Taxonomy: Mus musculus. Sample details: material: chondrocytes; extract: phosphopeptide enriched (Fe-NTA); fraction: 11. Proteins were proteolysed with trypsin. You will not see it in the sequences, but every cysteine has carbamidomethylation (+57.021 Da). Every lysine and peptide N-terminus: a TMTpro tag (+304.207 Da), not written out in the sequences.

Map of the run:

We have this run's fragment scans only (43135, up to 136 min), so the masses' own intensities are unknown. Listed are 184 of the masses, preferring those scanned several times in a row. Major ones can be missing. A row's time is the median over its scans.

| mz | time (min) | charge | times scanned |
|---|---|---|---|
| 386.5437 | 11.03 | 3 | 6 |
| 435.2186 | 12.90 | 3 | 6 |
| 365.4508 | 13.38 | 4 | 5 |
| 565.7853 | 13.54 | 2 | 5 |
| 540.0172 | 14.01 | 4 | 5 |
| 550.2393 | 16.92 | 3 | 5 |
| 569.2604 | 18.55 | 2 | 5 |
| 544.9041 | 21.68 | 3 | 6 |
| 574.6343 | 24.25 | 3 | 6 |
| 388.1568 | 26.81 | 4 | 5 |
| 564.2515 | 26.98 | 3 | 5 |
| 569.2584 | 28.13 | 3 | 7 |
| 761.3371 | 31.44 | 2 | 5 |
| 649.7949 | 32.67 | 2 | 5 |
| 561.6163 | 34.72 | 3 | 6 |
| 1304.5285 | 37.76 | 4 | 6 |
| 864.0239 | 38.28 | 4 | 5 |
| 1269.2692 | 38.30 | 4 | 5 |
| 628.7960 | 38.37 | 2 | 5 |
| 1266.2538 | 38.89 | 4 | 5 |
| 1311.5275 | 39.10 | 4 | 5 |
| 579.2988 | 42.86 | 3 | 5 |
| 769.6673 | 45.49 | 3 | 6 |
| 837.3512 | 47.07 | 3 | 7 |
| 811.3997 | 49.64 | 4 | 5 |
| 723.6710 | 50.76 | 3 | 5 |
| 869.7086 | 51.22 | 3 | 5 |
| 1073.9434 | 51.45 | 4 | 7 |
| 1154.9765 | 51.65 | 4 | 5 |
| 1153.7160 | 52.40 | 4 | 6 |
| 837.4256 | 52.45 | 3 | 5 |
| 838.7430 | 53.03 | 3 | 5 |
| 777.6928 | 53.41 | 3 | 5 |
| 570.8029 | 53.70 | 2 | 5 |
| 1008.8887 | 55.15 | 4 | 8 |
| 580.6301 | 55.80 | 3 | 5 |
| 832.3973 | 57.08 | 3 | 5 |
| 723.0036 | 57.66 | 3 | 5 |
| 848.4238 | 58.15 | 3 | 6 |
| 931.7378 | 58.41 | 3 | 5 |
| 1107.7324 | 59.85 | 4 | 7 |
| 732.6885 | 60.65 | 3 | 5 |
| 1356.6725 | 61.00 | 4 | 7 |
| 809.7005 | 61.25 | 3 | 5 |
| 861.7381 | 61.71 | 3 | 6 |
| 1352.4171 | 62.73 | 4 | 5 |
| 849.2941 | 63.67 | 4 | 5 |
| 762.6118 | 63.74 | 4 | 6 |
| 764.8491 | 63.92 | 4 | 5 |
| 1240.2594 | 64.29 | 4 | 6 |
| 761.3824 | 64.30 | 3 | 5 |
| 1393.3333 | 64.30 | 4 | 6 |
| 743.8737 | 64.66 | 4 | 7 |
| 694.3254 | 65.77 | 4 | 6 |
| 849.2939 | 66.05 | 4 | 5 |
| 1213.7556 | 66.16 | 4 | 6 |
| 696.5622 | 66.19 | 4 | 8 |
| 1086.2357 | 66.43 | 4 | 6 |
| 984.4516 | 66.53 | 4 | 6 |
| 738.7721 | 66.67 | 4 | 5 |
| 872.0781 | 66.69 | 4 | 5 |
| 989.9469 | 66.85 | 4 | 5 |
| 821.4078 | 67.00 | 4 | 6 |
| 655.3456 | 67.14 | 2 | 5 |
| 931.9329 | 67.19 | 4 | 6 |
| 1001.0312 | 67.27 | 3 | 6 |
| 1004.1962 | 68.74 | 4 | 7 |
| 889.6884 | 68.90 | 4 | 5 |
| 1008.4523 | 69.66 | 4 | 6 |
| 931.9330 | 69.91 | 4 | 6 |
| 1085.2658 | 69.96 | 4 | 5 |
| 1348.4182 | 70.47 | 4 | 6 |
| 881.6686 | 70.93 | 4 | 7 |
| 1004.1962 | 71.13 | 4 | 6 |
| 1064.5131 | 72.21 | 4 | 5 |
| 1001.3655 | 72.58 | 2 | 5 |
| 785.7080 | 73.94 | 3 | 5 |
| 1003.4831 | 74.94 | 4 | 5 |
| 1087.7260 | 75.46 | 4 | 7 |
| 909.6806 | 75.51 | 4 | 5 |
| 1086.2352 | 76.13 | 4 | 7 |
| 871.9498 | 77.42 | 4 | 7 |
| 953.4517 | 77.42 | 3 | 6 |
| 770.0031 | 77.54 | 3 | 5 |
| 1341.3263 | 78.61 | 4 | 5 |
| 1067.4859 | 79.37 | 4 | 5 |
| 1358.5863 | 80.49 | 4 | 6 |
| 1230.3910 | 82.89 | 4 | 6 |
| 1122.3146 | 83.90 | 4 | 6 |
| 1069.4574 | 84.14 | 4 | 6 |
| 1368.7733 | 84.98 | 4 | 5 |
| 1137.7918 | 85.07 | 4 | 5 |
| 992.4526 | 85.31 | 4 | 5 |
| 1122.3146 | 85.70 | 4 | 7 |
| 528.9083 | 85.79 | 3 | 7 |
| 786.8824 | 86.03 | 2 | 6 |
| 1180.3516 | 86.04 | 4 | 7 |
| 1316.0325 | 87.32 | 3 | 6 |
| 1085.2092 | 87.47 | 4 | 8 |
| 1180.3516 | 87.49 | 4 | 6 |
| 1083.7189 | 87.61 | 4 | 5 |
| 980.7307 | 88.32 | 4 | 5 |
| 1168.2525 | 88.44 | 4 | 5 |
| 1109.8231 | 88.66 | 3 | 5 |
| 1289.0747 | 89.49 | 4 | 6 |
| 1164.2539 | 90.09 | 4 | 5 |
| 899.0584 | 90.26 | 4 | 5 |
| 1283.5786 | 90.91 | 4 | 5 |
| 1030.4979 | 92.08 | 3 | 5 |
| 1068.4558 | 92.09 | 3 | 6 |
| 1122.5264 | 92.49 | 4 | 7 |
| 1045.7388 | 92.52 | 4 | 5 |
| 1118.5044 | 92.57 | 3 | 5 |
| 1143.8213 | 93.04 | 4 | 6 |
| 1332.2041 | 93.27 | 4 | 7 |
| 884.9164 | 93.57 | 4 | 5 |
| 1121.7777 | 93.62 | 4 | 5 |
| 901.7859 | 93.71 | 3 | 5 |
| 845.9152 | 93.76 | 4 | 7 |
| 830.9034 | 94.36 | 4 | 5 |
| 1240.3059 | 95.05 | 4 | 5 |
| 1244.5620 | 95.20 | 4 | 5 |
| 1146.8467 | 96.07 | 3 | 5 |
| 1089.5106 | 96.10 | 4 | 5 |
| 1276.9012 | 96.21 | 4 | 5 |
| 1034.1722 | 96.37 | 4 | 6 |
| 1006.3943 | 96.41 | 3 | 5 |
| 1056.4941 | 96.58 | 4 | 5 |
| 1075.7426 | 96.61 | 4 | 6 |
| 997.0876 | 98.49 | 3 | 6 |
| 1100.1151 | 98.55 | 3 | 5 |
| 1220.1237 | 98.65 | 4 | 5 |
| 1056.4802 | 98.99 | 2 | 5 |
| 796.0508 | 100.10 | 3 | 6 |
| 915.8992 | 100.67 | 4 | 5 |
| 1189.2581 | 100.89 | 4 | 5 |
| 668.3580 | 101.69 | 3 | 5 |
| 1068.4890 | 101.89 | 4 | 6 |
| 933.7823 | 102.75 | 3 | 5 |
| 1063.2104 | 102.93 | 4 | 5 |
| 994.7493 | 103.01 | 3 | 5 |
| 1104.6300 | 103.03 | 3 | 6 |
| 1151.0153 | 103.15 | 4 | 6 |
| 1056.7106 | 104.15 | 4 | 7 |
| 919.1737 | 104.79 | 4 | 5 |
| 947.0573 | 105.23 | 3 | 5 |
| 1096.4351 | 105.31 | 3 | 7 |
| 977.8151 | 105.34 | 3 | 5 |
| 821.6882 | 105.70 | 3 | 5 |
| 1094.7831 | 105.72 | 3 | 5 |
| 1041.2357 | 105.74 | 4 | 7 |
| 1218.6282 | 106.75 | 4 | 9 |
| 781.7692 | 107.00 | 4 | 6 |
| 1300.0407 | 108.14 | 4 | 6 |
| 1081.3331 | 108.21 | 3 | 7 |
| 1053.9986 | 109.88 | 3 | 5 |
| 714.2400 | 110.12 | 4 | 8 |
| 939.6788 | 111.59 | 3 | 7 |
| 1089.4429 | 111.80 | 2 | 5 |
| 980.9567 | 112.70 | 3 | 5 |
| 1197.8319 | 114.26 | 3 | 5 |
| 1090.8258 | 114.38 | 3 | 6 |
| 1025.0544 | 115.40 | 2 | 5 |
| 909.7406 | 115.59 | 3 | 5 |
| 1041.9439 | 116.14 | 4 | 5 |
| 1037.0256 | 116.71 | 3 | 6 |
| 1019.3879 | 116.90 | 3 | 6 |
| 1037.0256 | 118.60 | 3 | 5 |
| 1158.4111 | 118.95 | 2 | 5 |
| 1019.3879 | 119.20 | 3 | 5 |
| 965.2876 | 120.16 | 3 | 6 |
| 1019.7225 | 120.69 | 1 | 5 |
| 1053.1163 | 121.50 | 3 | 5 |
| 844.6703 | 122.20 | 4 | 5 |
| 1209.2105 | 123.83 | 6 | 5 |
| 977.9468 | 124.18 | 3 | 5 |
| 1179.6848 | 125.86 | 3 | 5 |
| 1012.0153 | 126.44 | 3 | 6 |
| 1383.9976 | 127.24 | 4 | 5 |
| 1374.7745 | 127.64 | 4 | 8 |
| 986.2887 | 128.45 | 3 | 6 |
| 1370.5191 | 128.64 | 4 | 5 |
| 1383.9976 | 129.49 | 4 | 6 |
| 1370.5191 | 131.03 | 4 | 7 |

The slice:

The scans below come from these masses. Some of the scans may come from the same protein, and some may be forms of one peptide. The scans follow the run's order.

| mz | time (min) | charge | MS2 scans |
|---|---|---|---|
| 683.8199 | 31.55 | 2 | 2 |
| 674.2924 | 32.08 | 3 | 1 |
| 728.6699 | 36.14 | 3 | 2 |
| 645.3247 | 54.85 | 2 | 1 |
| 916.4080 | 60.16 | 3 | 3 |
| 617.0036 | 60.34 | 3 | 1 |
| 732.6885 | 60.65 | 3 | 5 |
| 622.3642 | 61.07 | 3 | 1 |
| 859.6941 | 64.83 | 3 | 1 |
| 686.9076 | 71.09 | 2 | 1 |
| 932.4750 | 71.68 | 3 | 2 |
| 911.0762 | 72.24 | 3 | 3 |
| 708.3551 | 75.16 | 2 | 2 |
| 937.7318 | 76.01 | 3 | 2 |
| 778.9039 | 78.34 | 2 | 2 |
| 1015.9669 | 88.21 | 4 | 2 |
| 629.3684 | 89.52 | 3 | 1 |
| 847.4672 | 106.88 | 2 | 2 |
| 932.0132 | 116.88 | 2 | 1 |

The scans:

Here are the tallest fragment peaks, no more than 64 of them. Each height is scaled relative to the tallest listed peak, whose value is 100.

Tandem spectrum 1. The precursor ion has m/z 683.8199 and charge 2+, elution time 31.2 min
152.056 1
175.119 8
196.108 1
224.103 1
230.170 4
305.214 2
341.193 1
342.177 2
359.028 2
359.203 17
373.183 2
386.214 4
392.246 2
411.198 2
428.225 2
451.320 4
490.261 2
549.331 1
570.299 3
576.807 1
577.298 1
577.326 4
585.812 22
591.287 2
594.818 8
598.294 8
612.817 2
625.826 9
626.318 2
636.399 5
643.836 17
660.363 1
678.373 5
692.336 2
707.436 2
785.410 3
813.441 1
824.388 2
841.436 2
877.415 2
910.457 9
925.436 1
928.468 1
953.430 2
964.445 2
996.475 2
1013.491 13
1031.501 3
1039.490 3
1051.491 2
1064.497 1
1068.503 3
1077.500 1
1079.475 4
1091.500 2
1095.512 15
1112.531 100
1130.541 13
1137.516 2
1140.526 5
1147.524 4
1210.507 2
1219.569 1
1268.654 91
Top hit: SGQTYS(ph)PSR - 90%
Source protein: ATPase WRNIP1 (Wrnip1, Q91XU0)
Peaks accounted for:
| m/z | ion |
|---|---|
| 175.119 | y1 |
| 359.203 | y3 |
| 392.246 | b1 |
| 577.326 | b3 |
| 678.373 | b4 |
| 841.436 | b5 |
| 341.193 | y3-H2O |
| 342.177 | y3-NH3 |
| 428.225 | y4-H3PO4 |
| 591.287 | y5-H3PO4 |
| 692.336 | y6-H3PO4 |
| 877.415 | y8-H3PO4 |
| 660.363 | b4-H2O |
| 910.457 | b6-H3PO4 |
| 549.331 | a3 |
| 813.441 | a5 |
| 305.214 | cleaved tag |

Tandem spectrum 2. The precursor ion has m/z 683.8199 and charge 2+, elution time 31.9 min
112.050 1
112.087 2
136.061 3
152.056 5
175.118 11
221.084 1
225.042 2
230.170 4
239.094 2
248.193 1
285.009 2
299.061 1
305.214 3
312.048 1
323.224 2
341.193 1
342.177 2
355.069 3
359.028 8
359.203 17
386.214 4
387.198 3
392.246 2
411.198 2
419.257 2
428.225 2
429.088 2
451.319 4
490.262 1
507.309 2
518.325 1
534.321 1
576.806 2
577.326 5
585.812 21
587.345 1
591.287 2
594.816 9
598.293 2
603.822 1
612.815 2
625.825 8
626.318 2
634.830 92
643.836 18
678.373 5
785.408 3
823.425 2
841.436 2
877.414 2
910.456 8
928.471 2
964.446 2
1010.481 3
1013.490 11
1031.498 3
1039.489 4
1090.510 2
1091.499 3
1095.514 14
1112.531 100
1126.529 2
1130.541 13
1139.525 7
Same precursor as scan 1. Recurring here: scan 1's b1, b3, b4, b5, y1 and y3.
Top hit: SGQTYS(ph)PSR - 99%
Source protein: ATPase WRNIP1 (Wrnip1, Q91XU0)
Peaks accounted for:
| m/z | ion |
|---|---|
| 175.118 | y1 |
| 359.203 | y3 |
| 392.246 | b1 |
| 577.326 | b3 |
| 678.373 | b4 |
| 841.436 | b5 |
| 341.193 | y3-H2O |
| 342.177 | y3-NH3 |
| 428.225 | y4-H3PO4 |
| 591.287 | y5-H3PO4 |
| 877.414 | y8-H3PO4 |
| 823.425 | b5-H2O |
| 910.456 | b6-H3PO4 |
| 634.830 | precursor-H3PO4++ |
| 112.087 | R-NH3 immonium |
| 305.214 | cleaved tag |

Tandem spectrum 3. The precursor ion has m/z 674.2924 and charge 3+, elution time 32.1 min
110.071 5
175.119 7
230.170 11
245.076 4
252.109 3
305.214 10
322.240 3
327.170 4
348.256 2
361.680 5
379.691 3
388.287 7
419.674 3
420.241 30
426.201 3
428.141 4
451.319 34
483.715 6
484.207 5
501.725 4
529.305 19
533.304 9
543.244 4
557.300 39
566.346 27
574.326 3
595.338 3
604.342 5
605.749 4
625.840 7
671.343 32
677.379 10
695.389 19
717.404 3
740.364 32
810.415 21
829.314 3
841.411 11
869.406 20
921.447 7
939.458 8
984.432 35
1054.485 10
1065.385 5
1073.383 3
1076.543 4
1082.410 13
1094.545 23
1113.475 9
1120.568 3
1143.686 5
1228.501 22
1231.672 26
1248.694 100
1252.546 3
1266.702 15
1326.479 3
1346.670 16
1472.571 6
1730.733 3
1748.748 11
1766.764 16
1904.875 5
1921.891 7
Top hit: DHNS(ph)EDEDEDK - 99%
Source protein: Pre-mRNA-splicing factor SLU7 (Slu7, Q8BHJ9)
Peaks accounted for:
| m/z | ion |
|---|---|
| 451.319 | y1 |
| 566.346 | y2 |
| 695.389 | y3 |
| 810.415 | y4 |
| 939.458 | y5 |
| 1054.485 | y6 |
| 420.241 | b1 |
| 557.300 | b2 |
| 671.343 | b3 |
| 419.674 | b4++ |
| 1082.410 | b6 |
| 1326.479 | b8 |
| 677.379 | y3-H2O |
| 921.447 | y5-H2O |
| 1252.546 | y8-H3PO4 |
| 327.170 | b3-H2O++ |
| 740.364 | b4-H3PO4 |
| 869.406 | b5-H3PO4 |
| 984.432 | b6-H3PO4 |
| 1065.385 | b6-NH3 |
| 1113.475 | b7-H3PO4 |
| 1228.501 | b8-H3PO4 |
| 1472.571 | b10-H3PO4 |
| 529.305 | a2 |
| 245.076 | internal-ED |
| 252.109 | internal-HN |
| 110.071 | H immonium |
| 305.214 | cleaved tag |

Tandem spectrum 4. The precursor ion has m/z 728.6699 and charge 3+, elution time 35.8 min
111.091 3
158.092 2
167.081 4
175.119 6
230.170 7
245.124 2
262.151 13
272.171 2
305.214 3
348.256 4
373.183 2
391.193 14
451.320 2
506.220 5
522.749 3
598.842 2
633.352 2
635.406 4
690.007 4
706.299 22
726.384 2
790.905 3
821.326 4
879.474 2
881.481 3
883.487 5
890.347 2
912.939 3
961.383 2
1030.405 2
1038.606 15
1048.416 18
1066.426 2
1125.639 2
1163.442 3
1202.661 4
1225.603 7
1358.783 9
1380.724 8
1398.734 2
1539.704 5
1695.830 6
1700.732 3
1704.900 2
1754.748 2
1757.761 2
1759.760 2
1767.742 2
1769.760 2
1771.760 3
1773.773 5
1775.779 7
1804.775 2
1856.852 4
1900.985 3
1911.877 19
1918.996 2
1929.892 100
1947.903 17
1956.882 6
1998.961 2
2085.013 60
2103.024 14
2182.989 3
Top hit: GKEDSAS(ph)DAEDESR - 99%
Source protein: Cell division cycle-associated 7-like protein (Cdca7l, Q922M5)
Peaks accounted for:
| m/z | ion |
|---|---|
| 175.119 | y1 |
| 262.151 | y2 |
| 391.193 | y3 |
| 506.220 | y4 |
| 706.299 | y6 |
| 821.326 | y7 |
| 1038.606 | b4 |
| 1125.639 | b5 |
| 598.842 | b6++ |
| 158.092 | y1-NH3 |
| 245.124 | y2-NH3 |
| 373.183 | y3-H2O |
| 890.347 | y8-H3PO4 |
| 961.383 | y9-H3PO4 |
| 1048.416 | y10-H3PO4 |
| 1163.442 | y11-H3PO4 |
| 633.352 | b7-H3PO4++ |
| 1380.724 | b8-H3PO4 |
| 726.384 | b9-H3PO4++ |
| 790.905 | b10-H3PO4++ |
| 1695.830 | b11-H3PO4 |
| 912.939 | b12-H3PO4++ |
| 305.214 | cleaved tag |

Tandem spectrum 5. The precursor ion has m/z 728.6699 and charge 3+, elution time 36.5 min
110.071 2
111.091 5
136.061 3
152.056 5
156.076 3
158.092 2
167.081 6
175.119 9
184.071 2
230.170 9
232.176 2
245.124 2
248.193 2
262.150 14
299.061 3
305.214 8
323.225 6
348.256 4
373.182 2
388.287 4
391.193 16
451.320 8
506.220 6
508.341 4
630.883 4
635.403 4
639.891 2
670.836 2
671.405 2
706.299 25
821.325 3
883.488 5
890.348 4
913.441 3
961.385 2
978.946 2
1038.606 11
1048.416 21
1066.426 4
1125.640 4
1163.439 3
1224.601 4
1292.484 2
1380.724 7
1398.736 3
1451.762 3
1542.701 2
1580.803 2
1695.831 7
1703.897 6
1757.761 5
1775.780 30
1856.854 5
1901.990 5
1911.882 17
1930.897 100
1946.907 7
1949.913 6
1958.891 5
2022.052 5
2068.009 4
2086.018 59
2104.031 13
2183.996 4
Same precursor as scan 4. Shared peaks include that scan's b4, b5, y1, y2, y3, y4, y6 and y7.
Top hit: GKEDSAS(ph)DAEDESR - 98%
Source protein: Cell division cycle-associated 7-like protein (Cdca7l, Q922M5)
Peaks accounted for:
| m/z | ion |
|---|---|
| 175.119 | y1 |
| 262.150 | y2 |
| 391.193 | y3 |
| 506.220 | y4 |
| 706.299 | y6 |
| 821.325 | y7 |
| 1038.606 | b4 |
| 1125.640 | b5 |
| 158.092 | y1-NH3 |
| 245.124 | y2-NH3 |
| 373.182 | y3-H2O |
| 890.348 | y8-H3PO4 |
| 961.385 | y9-H3PO4 |
| 1048.416 | y10-H3PO4 |
| 1163.439 | y11-H3PO4 |
| 1292.484 | y12-H3PO4 |
| 1380.724 | b8-H3PO4 |
| 1451.762 | b9-H3PO4 |
| 1580.803 | b10-H3PO4 |
| 1695.831 | b11-H3PO4 |
| 2183.996 | precursor |
| 305.214 | cleaved tag |

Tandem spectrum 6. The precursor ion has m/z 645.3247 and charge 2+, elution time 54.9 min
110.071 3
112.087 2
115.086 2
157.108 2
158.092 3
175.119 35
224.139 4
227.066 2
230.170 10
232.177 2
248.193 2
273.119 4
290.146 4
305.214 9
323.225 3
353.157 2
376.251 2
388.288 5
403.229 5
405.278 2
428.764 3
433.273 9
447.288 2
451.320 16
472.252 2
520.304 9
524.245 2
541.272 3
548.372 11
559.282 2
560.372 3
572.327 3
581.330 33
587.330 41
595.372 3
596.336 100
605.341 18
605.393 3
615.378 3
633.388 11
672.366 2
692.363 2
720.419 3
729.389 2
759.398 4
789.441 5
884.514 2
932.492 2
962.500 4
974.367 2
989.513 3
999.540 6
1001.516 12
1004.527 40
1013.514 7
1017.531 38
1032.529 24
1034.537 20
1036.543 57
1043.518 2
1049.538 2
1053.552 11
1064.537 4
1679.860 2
Top hit: QSLSS(ph)IDR - 98%
Source protein: Brefeldin A-inhibited guanine nucleotide-exchange protein 2 (Arfgef2, A2A5R2)
Peaks accounted for:
| m/z | ion |
|---|---|
| 175.119 | y1 |
| 290.146 | y2 |
| 403.229 | y3 |
| 433.273 | b1 |
| 520.304 | b2 |
| 633.388 | b3 |
| 720.419 | b4 |
| 157.108 | y1-H2O |
| 158.092 | y1-NH3 |
| 273.119 | y2-NH3 |
| 472.252 | y4-H3PO4 |
| 559.282 | y5-H3PO4 |
| 672.366 | y6-H3PO4 |
| 759.398 | y7-H3PO4 |
| 615.378 | b3-H2O |
| 789.441 | b5-H3PO4 |
| 405.278 | a1 |
| 605.393 | a3 |
| 596.336 | precursor-H3PO4++ |
| 112.087 | R-NH3 immonium |
| 305.214 | cleaved tag |

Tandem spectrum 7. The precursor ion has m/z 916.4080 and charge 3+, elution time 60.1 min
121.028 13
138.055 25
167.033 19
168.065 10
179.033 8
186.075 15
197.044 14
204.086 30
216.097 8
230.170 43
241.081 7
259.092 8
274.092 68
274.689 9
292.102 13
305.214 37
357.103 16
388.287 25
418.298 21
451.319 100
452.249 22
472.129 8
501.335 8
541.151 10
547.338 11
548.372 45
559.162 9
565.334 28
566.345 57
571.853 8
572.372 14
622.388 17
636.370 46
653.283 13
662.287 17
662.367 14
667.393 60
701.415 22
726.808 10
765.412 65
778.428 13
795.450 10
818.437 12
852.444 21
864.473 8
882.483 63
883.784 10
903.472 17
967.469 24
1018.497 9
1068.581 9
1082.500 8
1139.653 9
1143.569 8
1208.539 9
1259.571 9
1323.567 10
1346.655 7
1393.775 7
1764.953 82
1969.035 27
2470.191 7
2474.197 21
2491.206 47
Top hit: M(ox)LAESDDS(ph)GDEESVSQTDK - 99%
Source protein: Oxysterol-binding protein 1 (Osbp, Q3B7Z2)
Peaks accounted for:
| m/z | ion |
|---|---|
| 451.319 | y1 |
| 566.345 | y2 |
| 667.393 | y3 |
| 795.450 | y4 |
| 882.483 | y5 |
| 1068.581 | y7 |
| 452.249 | b1 |
| 565.334 | b2 |
| 636.370 | b3 |
| 765.412 | b4 |
| 852.444 | b5 |
| 967.469 | b6 |
| 1082.500 | b7 |
| 778.428 | y4-NH3 |
| 864.473 | y5-H2O |
| 501.335 | b2-CH4SO |
| 572.372 | b3-CH4SO |
| 701.415 | b4-CH4SO |
| 903.472 | b6-CH4SO |
| 1018.497 | b7-CH4SO |
| 1208.539 | b9-H3PO4 |
| 1323.567 | b10-H3PO4 |
| 305.214 | cleaved tag |

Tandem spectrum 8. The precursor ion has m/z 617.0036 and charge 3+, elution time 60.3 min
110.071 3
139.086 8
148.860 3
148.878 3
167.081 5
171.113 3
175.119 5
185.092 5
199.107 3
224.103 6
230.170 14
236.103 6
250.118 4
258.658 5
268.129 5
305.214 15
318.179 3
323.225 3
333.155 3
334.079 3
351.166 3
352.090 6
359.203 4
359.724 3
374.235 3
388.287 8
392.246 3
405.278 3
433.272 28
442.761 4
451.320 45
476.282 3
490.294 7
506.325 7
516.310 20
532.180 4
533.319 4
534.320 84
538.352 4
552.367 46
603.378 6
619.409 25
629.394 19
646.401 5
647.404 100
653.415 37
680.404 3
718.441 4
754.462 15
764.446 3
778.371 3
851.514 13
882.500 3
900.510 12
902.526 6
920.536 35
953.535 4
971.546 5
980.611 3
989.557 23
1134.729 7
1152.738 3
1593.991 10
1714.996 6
Top hit: QTLPSS(ph)PTTTK - 70%; or QTLPS(ph)SPTTTK - 30%
Localization is not certain.
Source protein: RNA-binding protein Nova-1 (Nova1, Q9JKN6)
Peaks accounted for (top candidate):
| m/z | ion |
|---|---|
| 451.320 | y1 |
| 552.367 | y2 |
| 653.415 | y3 |
| 754.462 | y4 |
| 851.514 | y5 |
| 433.272 | b1 |
| 534.320 | b2 |
| 647.404 | b3 |
| 920.536 | y6-H3PO4 |
| 516.310 | b2-H2O |
| 629.394 | b3-H2O |
| 900.510 | b6-H3PO4 |
| 405.278 | a1 |
| 506.325 | a2 |
| 619.409 | a3 |
| 167.081 | internal-PS-H2O |
| 171.113 | internal-PT-CO |
| 185.092 | internal-PS |
| 199.107 | internal-PT |
| 334.079 | internal-PSS(ph)-H2O |
| 352.090 | internal-PSS(ph) |
| 305.214 | cleaved tag |

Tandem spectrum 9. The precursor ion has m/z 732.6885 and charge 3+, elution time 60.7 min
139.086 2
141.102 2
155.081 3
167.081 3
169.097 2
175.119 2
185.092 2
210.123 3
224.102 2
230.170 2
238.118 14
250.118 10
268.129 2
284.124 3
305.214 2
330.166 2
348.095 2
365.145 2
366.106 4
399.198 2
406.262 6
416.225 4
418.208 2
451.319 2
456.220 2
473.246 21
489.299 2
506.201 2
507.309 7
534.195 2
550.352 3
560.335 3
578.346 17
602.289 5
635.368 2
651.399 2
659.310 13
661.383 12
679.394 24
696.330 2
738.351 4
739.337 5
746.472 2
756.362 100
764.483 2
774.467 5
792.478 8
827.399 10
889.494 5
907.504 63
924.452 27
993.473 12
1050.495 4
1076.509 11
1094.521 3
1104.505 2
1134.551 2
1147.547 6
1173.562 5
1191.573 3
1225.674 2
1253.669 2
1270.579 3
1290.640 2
Top hit: TTATLDPTS(ph)PAPGEGPSGR - 95%
Source protein: TCF3 fusion partner homolog (Tfpt, Q3U1J1)
Peaks accounted for:
| m/z | ion |
|---|---|
| 175.119 | y1 |
| 416.225 | y4 |
| 473.246 | y5 |
| 602.289 | y6 |
| 659.310 | y7 |
| 756.362 | y8 |
| 827.399 | y9 |
| 924.452 | y10 |
| 406.262 | b1 |
| 507.309 | b2 |
| 578.346 | b3 |
| 679.394 | b4 |
| 792.478 | b5 |
| 907.504 | b6 |
| 399.198 | y4-NH3 |
| 456.220 | y5-NH3 |
| 738.351 | y8-H2O |
| 739.337 | y8-NH3 |
| 993.473 | y11-H3PO4 |
| 1094.521 | y12-H3PO4 |
| 1191.573 | y13-H3PO4 |
| 489.299 | b2-H2O |
| 560.335 | b3-H2O |
| 661.383 | b4-H2O |
| 774.467 | b5-H2O |
| 889.494 | b6-H2O |
| 550.352 | a3 |
| 651.399 | a4 |
| 764.483 | a5 |
| 141.102 | internal-PA-CO |
| 155.081 | internal-PG |
| 167.081 | internal-PS-H2O |
| 169.097 | internal-PA |
| 185.092 | internal-PS |
| 284.124 | internal-PGE |
| 330.166 | internal-TLD |
| 348.095 | internal-PTS(ph)-H2O |
| 366.106 | internal-PTS(ph) |
| 534.195 | internal-PTS(ph)PA |
| 305.214 | cleaved tag |

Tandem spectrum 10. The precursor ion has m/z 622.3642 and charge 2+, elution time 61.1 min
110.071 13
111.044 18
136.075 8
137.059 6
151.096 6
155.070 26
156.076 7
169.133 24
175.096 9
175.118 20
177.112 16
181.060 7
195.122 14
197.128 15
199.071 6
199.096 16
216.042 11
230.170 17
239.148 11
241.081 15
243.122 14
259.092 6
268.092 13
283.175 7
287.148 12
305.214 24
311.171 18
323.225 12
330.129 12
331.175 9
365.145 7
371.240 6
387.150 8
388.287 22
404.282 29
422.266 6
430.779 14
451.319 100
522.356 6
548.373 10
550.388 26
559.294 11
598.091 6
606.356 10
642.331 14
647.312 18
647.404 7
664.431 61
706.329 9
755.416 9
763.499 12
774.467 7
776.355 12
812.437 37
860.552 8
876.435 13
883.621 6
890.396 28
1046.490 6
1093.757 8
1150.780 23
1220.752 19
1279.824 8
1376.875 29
Top hit: unassigned

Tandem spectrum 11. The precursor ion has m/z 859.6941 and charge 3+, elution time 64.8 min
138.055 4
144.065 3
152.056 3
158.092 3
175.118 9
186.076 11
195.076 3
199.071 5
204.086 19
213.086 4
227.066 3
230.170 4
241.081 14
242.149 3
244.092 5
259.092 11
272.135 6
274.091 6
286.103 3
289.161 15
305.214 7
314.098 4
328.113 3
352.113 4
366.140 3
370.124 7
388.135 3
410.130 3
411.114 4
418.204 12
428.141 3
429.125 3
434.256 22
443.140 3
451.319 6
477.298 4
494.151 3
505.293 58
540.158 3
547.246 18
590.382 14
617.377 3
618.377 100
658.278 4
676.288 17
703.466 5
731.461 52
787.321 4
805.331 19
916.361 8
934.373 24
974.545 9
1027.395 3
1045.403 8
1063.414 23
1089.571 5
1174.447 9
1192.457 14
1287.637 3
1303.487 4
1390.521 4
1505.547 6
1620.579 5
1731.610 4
Top hit: EALIQDDS(ph)EEEEEEEENR - 99%
Source protein: ATP-binding cassette sub-family F member 1 (Abcf1, Q6P542)
Peaks accounted for:
| m/z | ion |
|---|---|
| 175.118 | y1 |
| 289.161 | y2 |
| 418.204 | y3 |
| 547.246 | y4 |
| 676.288 | y5 |
| 805.331 | y6 |
| 934.373 | y7 |
| 1063.414 | y8 |
| 1192.457 | y9 |
| 434.256 | b1 |
| 505.293 | b2 |
| 618.377 | b3 |
| 731.461 | b4 |
| 974.545 | b6 |
| 1089.571 | b7 |
| 158.092 | y1-NH3 |
| 272.135 | y2-NH3 |
| 658.278 | y5-H2O |
| 787.321 | y6-H2O |
| 916.361 | y7-H2O |
| 1045.403 | y8-H2O |
| 1174.447 | y9-H2O |
| 1303.487 | y10-H2O |
| 1390.521 | y11-H3PO4 |
| 1505.547 | y12-H3PO4 |
| 1620.579 | y13-H3PO4 |
| 1287.637 | b9-H3PO4 |
| 477.298 | a2 |
| 590.382 | a3 |
| 703.466 | a4 |
| 241.081 | internal-EE-H2O |
| 242.149 | internal-IQ |
| 244.092 | internal-QD |
| 259.092 | internal-EE |
| 370.124 | internal-EEE-H2O |
| 388.135 | internal-EEE |
| 305.214 | cleaved tag |

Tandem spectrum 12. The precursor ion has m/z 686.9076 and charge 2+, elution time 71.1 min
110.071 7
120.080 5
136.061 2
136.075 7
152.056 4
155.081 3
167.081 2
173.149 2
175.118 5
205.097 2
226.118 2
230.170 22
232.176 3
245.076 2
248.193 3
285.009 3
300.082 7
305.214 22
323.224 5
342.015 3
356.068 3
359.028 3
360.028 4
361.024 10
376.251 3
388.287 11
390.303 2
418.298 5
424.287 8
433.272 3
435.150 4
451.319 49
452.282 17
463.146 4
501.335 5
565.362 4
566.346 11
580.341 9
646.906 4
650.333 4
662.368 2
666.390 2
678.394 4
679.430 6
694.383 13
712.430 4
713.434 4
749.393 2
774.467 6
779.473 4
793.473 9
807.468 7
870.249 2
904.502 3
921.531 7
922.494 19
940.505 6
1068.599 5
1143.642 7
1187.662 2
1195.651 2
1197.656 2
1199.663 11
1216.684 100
Top hit: FGADINK - 70%
Source protein: Synaptonemal complex protein 3 (Sycp3, P70281), if the peptide is right
Peaks accounted for:
| m/z | ion |
|---|---|
| 451.319 | y1 |
| 565.362 | y2 |
| 793.473 | y4 |
| 921.531 | y6 |
| 452.282 | b1 |
| 580.341 | b3 |
| 922.494 | b6 |
| 424.287 | a1 |
| 678.394 | precursor-NH3++ |
| 120.080 | F immonium |
| 305.214 | cleaved tag |

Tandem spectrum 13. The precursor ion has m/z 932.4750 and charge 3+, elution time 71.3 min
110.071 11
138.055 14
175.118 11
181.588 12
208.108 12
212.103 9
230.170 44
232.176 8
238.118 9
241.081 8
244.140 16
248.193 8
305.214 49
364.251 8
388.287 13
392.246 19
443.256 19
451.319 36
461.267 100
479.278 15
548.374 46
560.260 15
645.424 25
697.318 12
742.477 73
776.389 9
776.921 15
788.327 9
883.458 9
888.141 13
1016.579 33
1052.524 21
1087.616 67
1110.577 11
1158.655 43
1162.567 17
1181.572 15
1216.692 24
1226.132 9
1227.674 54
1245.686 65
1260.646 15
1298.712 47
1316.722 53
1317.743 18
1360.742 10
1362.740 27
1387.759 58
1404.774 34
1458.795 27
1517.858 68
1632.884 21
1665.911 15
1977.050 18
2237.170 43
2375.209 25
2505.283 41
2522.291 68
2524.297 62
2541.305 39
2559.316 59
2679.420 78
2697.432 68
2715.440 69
Top hit: SSPYGSS(ph)LDLSTGSSSRPPPK - 40%; or SSPYGS(ph)SLDLSTGSSSRPPPK - 35%; or SS(ph)PYGSSLDLSTGSSSRPPPK - 15%; or SSPY(ph)GSSLDLSTGSSSRPPPK - 5%
Localization is not certain.
Source protein: Fibrosin (Fbrs, A0A1N9PTV1)
Peaks accounted for (top candidate):
| m/z | ion |
|---|---|
| 451.319 | y1 |
| 548.374 | y2 |
| 645.424 | y3 |
| 742.477 | y4 |
| 1216.692 | y9 |
| 1317.743 | y10 |
| 1404.774 | y11 |
| 1517.858 | y12 |
| 1632.884 | y13 |
| 392.246 | b1 |
| 479.278 | b2 |
| 1387.759 | y11-NH3 |
| 461.267 | b2-H2O |
| 364.251 | a1 |
| 305.214 | cleaved tag |

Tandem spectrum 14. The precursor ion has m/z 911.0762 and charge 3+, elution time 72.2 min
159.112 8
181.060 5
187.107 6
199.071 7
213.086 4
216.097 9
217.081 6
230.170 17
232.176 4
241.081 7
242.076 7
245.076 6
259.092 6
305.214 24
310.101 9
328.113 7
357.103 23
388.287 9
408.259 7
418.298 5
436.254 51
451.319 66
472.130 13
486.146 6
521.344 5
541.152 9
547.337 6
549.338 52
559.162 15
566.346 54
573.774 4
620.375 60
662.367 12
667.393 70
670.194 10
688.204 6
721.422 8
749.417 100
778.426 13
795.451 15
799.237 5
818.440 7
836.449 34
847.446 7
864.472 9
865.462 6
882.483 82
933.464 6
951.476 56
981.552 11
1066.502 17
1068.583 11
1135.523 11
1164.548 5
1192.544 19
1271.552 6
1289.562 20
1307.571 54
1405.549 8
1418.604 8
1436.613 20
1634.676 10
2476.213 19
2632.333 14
Against scan 7, this peptide measures about 16.00 Da lighter. The peaks in common include that scan's y1, y2, y3, y4, y5 and y7. Moved by the same mass: that scan's b1 to 436.254, b2 to 549.338, b3 to 620.375, b4 to 749.417, b5 to 836.449.
Top hit: MLAESDDS(ph)GDEESVSQTDK - 99%
Source protein: Oxysterol-binding protein 1 (Osbp, Q3B7Z2)
Peaks accounted for:
| m/z | ion |
|---|---|
| 451.319 | y1 |
| 566.346 | y2 |
| 667.393 | y3 |
| 795.451 | y4 |
| 882.483 | y5 |
| 981.552 | y6 |
| 1068.583 | y7 |
| 436.254 | b1 |
| 549.338 | b2 |
| 620.375 | b3 |
| 749.417 | b4 |
| 836.449 | b5 |
| 951.476 | b6 |
| 1066.502 | b7 |
| 1405.549 | b10 |
| 778.426 | y4-NH3 |
| 864.472 | y5-H2O |
| 865.462 | y5-NH3 |
| 818.440 | b5-H2O |
| 933.464 | b6-H2O |
| 1135.523 | b8-H3PO4 |
| 1192.544 | b9-H3PO4 |
| 1307.571 | b10-H3PO4 |
| 1436.613 | b11-H3PO4 |
| 408.259 | a1 |
| 521.344 | a2 |
| 721.422 | a4 |
| 159.112 | internal-SV-CO |
| 187.107 | internal-SV |
| 199.071 | internal-ES-H2O |
| 216.097 | internal-SQ |
| 217.081 | internal-ES |
| 241.081 | internal-EE-H2O |
| 245.076 | internal-DE |
| 259.092 | internal-EE |
| 305.214 | cleaved tag |

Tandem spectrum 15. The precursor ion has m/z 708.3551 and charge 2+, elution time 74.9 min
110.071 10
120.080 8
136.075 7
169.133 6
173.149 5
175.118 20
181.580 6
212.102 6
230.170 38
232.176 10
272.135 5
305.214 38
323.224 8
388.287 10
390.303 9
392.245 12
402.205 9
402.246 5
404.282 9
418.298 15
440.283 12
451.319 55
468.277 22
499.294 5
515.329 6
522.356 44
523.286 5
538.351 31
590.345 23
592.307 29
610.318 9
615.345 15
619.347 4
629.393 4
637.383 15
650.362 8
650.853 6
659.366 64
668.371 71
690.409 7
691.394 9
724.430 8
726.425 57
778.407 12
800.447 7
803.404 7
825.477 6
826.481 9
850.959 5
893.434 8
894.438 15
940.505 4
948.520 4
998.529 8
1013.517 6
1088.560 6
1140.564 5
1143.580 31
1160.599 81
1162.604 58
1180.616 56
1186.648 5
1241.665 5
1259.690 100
Top hit: SMS(ph)PNLLNR - 99%
Source protein: Isoform 5 of Meiosis regulator and mRNA stability factor 1 (Marf1, Q8BJ34-5)
Peaks accounted for:
| m/z | ion |
|---|---|
| 175.118 | y1 |
| 402.246 | y3 |
| 515.329 | y4 |
| 726.425 | y6 |
| 392.245 | b1 |
| 523.286 | b2 |
| 272.135 | y2-NH3 |
| 592.307 | b3-H3PO4 |
| 803.404 | b5-H3PO4 |
| 659.366 | precursor-H3PO4++ |
| 305.214 | cleaved tag |
Another precursor seems to contribute: IGDTWSK/2 at m/z 707.91, with y1 451.319, y2 538.351, b3 590.345, b4 691.394, y3 724.430, y4 825.477, y5 940.505

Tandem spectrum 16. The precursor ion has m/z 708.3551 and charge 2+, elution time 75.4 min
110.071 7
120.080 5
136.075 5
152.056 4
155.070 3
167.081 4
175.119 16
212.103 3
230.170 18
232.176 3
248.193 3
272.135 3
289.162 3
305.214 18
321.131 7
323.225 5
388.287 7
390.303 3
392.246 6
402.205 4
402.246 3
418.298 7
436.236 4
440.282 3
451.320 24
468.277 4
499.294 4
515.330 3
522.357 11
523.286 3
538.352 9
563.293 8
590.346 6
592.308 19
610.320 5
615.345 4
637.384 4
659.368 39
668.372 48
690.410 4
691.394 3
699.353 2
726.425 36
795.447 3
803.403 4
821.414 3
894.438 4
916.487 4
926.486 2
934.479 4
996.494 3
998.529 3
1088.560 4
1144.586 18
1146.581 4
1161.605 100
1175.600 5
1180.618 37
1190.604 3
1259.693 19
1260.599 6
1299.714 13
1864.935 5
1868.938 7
The same precursor as scan 15. Shared peaks include scan 15's b1, b2, y1, y3, y4 and y6.
Top hit: SMS(ph)PNLLNR - 99%
Source protein: Isoform 5 of Meiosis regulator and mRNA stability factor 1 (Marf1, Q8BJ34-5)
Peaks accounted for:
| m/z | ion |
|---|---|
| 175.119 | y1 |
| 289.162 | y2 |
| 402.246 | y3 |
| 515.330 | y4 |
| 726.425 | y6 |
| 392.246 | b1 |
| 523.286 | b2 |
| 272.135 | y2-NH3 |
| 795.447 | y7-H3PO4 |
| 926.486 | y8-H3PO4 |
| 592.308 | b3-H3PO4 |
| 803.403 | b5-H3PO4 |
| 916.487 | b6-H3PO4 |
| 659.368 | precursor-H3PO4++ |
| 699.353 | precursor-H2O++ |
| 305.214 | cleaved tag |

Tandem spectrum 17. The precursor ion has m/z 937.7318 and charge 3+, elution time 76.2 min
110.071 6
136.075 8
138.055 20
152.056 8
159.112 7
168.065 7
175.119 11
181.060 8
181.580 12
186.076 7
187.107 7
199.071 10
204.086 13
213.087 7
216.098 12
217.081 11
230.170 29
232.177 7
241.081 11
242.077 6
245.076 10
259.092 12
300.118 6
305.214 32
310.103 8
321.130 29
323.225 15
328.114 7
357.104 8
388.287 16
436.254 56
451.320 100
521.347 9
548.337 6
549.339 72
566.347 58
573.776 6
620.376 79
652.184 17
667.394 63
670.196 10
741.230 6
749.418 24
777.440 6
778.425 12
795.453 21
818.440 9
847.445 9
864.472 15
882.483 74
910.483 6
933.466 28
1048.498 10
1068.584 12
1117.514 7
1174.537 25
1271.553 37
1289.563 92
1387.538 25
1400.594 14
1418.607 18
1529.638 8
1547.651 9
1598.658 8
Compared with scan 14, the neutral mass is about 79.97 Da heavier. The peaks in common include scan 14's b3, b4, y1, y2, y3, y4, y5 and y7.
Top hit: MLAES(ph)DDS(ph)GDEESVSQTDK - 99%
Source protein: Oxysterol-binding protein 1 (Osbp, Q3B7Z2)
Peaks accounted for:
| m/z | ion |
|---|---|
| 451.320 | y1 |
| 566.347 | y2 |
| 667.394 | y3 |
| 795.453 | y4 |
| 882.483 | y5 |
| 1068.584 | y7 |
| 436.254 | b1 |
| 549.339 | b2 |
| 620.376 | b3 |
| 749.418 | b4 |
| 548.337 | y2-H2O |
| 777.440 | y4-H2O |
| 778.425 | y4-NH3 |
| 864.472 | y5-H2O |
| 818.440 | b5-H3PO4 |
| 933.466 | b6-H3PO4 |
| 1048.498 | b7-H3PO4 |
| 1387.538 | b10-H3PO4 |
| 521.347 | a2 |
| 159.112 | internal-SV-CO |
| 187.107 | internal-SV |
| 199.071 | internal-ES-H2O |
| 216.098 | internal-SQ |
| 217.081 | internal-ES |
| 241.081 | internal-EE-H2O |
| 245.076 | internal-DE |
| 259.092 | internal-EE |
| 305.214 | cleaved tag |

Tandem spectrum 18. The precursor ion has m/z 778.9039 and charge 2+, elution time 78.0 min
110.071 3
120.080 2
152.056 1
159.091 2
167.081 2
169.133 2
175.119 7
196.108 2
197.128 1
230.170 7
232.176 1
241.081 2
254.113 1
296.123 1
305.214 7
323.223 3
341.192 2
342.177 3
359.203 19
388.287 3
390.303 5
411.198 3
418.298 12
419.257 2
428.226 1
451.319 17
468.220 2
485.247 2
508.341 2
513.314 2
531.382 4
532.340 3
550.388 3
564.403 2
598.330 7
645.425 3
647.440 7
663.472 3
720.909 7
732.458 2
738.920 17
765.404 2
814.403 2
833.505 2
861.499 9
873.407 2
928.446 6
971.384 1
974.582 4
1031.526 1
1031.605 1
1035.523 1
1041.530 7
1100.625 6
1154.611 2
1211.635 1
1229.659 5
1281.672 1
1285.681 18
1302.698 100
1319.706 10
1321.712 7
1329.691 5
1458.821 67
Top hit: LINSELGS(ph)PSR - 99%
Source protein: Heparan-alpha-glucosaminide N-acetyltransferase (Hgsnat, Q3UDW8)
Peaks accounted for:
| m/z | ion |
|---|---|
| 175.119 | y1 |
| 359.203 | y3 |
| 418.298 | b1 |
| 531.382 | b2 |
| 645.425 | b3 |
| 732.458 | b4 |
| 861.499 | b5 |
| 974.582 | b6 |
| 1031.605 | b7 |
| 341.192 | y3-H2O |
| 342.177 | y3-NH3 |
| 428.226 | y4-H3PO4 |
| 485.247 | y5-H3PO4 |
| 598.330 | y6-H3PO4 |
| 814.403 | y8-H3PO4 |
| 928.446 | y9-H3PO4 |
| 1041.530 | y10-H3PO4 |
| 1100.625 | b8-H3PO4 |
| 390.303 | a1 |
| 833.505 | a5 |
| 305.214 | cleaved tag |

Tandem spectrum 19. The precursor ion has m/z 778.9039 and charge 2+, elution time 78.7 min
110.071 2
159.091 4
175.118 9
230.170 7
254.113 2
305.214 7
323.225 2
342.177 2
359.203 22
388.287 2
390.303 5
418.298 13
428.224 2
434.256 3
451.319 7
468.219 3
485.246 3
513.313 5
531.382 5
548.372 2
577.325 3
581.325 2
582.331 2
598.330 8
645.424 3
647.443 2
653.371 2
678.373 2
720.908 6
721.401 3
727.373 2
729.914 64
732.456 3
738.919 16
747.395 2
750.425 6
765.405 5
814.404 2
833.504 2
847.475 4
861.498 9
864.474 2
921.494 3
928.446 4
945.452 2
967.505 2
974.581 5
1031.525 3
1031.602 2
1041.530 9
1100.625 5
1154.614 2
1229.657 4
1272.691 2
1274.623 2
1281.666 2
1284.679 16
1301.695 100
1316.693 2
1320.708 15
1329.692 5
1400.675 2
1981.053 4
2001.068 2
Same precursor as scan 18. The peaks in common include that scan's b2, b3, b4, b5, b6, b7, y1 and y3.
Top hit: LINSELGS(ph)PSR - 99%
Source protein: Heparan-alpha-glucosaminide N-acetyltransferase (Hgsnat, Q3UDW8)
Peaks accounted for:
| m/z | ion |
|---|---|
| 175.118 | y1 |
| 359.203 | y3 |
| 418.298 | b1 |
| 531.382 | b2 |
| 645.424 | b3 |
| 732.456 | b4 |
| 861.498 | b5 |
| 974.581 | b6 |
| 1031.602 | b7 |
| 342.177 | y3-NH3 |
| 428.224 | y4-H3PO4 |
| 485.246 | y5-H3PO4 |
| 598.330 | y6-H3PO4 |
| 727.373 | y7-H3PO4 |
| 814.404 | y8-H3PO4 |
| 928.446 | y9-H3PO4 |
| 1041.530 | y10-H3PO4 |
| 1100.625 | b8-H3PO4 |
| 390.303 | a1 |
| 833.504 | a5 |
| 729.914 | precursor-H3PO4++ |
| 305.214 | cleaved tag |

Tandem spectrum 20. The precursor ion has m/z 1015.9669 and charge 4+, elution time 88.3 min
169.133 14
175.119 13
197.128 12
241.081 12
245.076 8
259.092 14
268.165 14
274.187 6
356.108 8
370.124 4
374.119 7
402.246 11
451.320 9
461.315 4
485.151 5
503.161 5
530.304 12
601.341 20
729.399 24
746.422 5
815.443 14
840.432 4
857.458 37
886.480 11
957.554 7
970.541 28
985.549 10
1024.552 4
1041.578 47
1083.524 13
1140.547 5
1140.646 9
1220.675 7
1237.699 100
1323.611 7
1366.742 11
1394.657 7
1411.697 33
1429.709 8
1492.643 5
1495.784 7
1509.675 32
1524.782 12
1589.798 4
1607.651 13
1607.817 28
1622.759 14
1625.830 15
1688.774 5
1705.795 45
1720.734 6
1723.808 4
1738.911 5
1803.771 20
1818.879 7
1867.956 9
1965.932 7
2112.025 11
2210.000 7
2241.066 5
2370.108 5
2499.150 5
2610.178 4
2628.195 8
Top hit: RGNNS(ph)AVGS(ph)NADLTIEEDEEEEPVALQQAQQVR - 99%
Source protein: Caveolae-associated protein 2 (Cavin2, Q63918)
Peaks accounted for:
| m/z | ion |
|---|---|
| 175.119 | y1 |
| 274.187 | y2 |
| 402.246 | y3 |
| 530.304 | y4 |
| 601.341 | y5 |
| 729.399 | y6 |
| 857.458 | y7 |
| 970.541 | y8 |
| 1041.578 | y9 |
| 1140.646 | y10 |
| 1237.699 | y11 |
| 1366.742 | y12 |
| 1495.784 | y13 |
| 461.315 | b1 |
| 746.422 | b4 |
| 1083.524 | b7 |
| 1140.547 | b8 |
| 1607.651 | b12 |
| 1720.734 | b13 |
| 840.432 | y7-NH3 |
| 1024.552 | y9-NH3 |
| 1220.675 | y11-NH3 |
| 815.443 | b5-H3PO4 |
| 886.480 | b6-H3PO4 |
| 985.549 | b7-H3PO4 |
| 1323.611 | b10-H3PO4 |
| 1394.657 | b11-H3PO4 |
| 1509.675 | b12-H3PO4 |
| 1622.759 | b13-H3PO4 |
| 1723.808 | b14-H3PO4 |
| 1803.771 | b14-H2O |
| 1965.932 | b16-H3PO4 |
| 2210.000 | b18-H3PO4 |
| 169.133 | internal-PV-CO |
| 197.128 | internal-PV |
| 241.081 | internal-EE-H2O |
| 245.076 | internal-ED |
| 259.092 | internal-EE |
| 268.165 | internal-PVA |
| 356.108 | internal-EED-H2O |
| 374.119 | internal-EED |
| 503.161 | internal-EEDE |

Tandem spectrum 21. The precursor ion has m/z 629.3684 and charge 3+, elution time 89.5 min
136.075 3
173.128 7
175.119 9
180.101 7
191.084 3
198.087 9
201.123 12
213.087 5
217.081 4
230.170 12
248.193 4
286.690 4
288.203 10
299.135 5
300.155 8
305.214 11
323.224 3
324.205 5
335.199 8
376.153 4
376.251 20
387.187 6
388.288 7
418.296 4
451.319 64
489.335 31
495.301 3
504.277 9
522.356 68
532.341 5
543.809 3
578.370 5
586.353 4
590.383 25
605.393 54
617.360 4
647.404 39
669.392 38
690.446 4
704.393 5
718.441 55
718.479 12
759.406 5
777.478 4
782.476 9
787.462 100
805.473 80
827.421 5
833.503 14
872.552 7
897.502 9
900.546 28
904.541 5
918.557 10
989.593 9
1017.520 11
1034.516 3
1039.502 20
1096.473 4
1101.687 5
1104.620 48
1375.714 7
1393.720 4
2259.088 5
Top hit: AITGASLADIM(ox)AK - 99%
Source protein: Large ribosomal subunit protein eL24 (Rpl24, Q8BP67)
Peaks accounted for:
| m/z | ion |
|---|---|
| 451.319 | y1 |
| 522.356 | y2 |
| 669.392 | y3 |
| 335.199 | y3++ |
| 782.476 | y4 |
| 897.502 | y5 |
| 376.251 | b1 |
| 489.335 | b2 |
| 590.383 | b3 |
| 647.404 | b4 |
| 718.441 | b5 |
| 805.473 | b6 |
| 918.557 | b7 |
| 989.593 | b8 |
| 1104.620 | b9 |
| 605.393 | y3-CH4SO |
| 718.479 | y4-CH4SO |
| 833.503 | y5-CH4SO |
| 904.541 | y6-CH4SO |
| 787.462 | b6-H2O |
| 900.546 | b7-H2O |
| 690.446 | a5 |
| 777.478 | a6 |
| 173.128 | internal-SL-CO |
| 201.123 | internal-SL |
| 300.155 | internal-LAD |
| 376.153 | internal-DIM(ox) |
| 387.187 | internal-SLAD |
| 305.214 | cleaved tag |

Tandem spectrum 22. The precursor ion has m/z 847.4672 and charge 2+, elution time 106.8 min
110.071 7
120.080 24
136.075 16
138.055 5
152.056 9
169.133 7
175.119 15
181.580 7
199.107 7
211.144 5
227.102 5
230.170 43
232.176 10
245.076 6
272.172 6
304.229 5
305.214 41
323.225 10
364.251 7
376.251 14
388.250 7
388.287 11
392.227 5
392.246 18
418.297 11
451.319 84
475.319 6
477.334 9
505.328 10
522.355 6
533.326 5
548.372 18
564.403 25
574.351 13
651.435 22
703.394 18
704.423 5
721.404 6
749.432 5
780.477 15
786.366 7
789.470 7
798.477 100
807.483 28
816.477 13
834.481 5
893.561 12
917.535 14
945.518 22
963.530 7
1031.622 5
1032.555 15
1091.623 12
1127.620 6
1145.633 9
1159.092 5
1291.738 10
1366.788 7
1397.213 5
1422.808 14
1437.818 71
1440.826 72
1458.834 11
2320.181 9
Top hit: SLS(ph)ELESLK - 99%
Source protein: Oxysterol-binding protein 1 (Osbp, Q3B7Z2)
Peaks accounted for:
| m/z | ion |
|---|---|
| 451.319 | y1 |
| 564.403 | y2 |
| 651.435 | y3 |
| 780.477 | y4 |
| 893.561 | y5 |
| 392.246 | b1 |
| 505.328 | b2 |
| 1091.623 | y7-H3PO4 |
| 574.351 | b3-H3PO4 |
| 703.394 | b4-H3PO4 |
| 816.477 | b5-H3PO4 |
| 945.518 | b6-H3PO4 |
| 1032.555 | b7-H3PO4 |
| 1145.633 | b8-H3PO4 |
| 364.251 | a1 |
| 477.334 | a2 |
| 798.477 | precursor-H3PO4++ |
| 305.214 | cleaved tag |

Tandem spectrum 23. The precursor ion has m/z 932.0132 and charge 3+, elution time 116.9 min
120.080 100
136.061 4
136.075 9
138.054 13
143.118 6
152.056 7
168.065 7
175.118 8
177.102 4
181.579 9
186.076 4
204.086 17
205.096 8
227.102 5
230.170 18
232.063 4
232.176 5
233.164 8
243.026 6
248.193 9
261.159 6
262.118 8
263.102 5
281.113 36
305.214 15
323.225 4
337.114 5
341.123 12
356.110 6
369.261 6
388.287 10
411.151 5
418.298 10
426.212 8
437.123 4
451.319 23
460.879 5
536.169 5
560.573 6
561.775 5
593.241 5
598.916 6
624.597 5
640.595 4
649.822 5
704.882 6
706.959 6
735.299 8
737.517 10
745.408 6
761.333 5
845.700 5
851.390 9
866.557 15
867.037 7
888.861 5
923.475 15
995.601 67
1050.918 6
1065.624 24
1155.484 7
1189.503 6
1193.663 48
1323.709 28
Top hit: not identified

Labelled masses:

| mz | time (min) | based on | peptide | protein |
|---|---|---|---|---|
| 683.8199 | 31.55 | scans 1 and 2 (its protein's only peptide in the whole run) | SGQTYS(ph)PSR | Wrnip1 (rests on one peptide) |
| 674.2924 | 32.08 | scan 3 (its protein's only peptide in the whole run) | DHNS(ph)EDEDEDK | Slu7 (rests on one peptide) |
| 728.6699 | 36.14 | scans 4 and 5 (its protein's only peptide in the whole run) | GKEDSAS(ph)DAEDESR | Cdca7l (rests on one peptide) |
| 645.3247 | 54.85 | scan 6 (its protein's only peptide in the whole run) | QSLSS(ph)IDR | Arfgef2 (rests on one peptide) |
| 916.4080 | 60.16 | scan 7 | M(ox)LAESDDS(ph)GDEESVSQTDK | Osbp |
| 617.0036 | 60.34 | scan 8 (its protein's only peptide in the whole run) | QTLPSS(ph)PTTTK (site uncertain) | Nova1 (rests on one peptide) |
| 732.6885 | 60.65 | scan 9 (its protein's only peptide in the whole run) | TTATLDPTS(ph)PAPGEGPSGR | Tfpt (rests on one peptide) |
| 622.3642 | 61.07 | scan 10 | unknown | - |
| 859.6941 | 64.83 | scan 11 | EALIQDDS(ph)EEEEEEEENR | Abcf1 |
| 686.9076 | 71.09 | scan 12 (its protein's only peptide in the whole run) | FGADINK (uncertain) | Sycp3, if the peptide is right (rests on one peptide) |
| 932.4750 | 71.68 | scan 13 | SSPYGSS(ph)LDLSTGSSSRPPPK (site uncertain) | Fbrs |
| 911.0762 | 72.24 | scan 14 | MLAESDDS(ph)GDEESVSQTDK | Osbp |
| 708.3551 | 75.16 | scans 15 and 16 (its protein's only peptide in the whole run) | SMS(ph)PNLLNR | Marf1 (rests on one peptide) |
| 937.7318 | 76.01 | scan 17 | MLAES(ph)DDS(ph)GDEESVSQTDK | Osbp |
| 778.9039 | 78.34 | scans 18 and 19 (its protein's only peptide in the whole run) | LINSELGS(ph)PSR | Hgsnat (rests on one peptide) |
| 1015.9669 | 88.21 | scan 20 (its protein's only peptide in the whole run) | RGNNS(ph)AVGS(ph)NADLTIEEDEEEEPVALQQAQQVR | Cavin2 (rests on one peptide) |
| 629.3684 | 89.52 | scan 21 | AITGASLADIM(ox)AK | Rpl24 |
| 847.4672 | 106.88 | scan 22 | SLS(ph)ELESLK | Osbp |
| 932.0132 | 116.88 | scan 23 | unknown | - |

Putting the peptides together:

- Scans 7, 14, 17 and 22: 2 peptides of Oxysterol-binding protein 1 (Osbp, Q3B7Z2). These scans cover residues 184-202 and 236-244 of its 805 residues.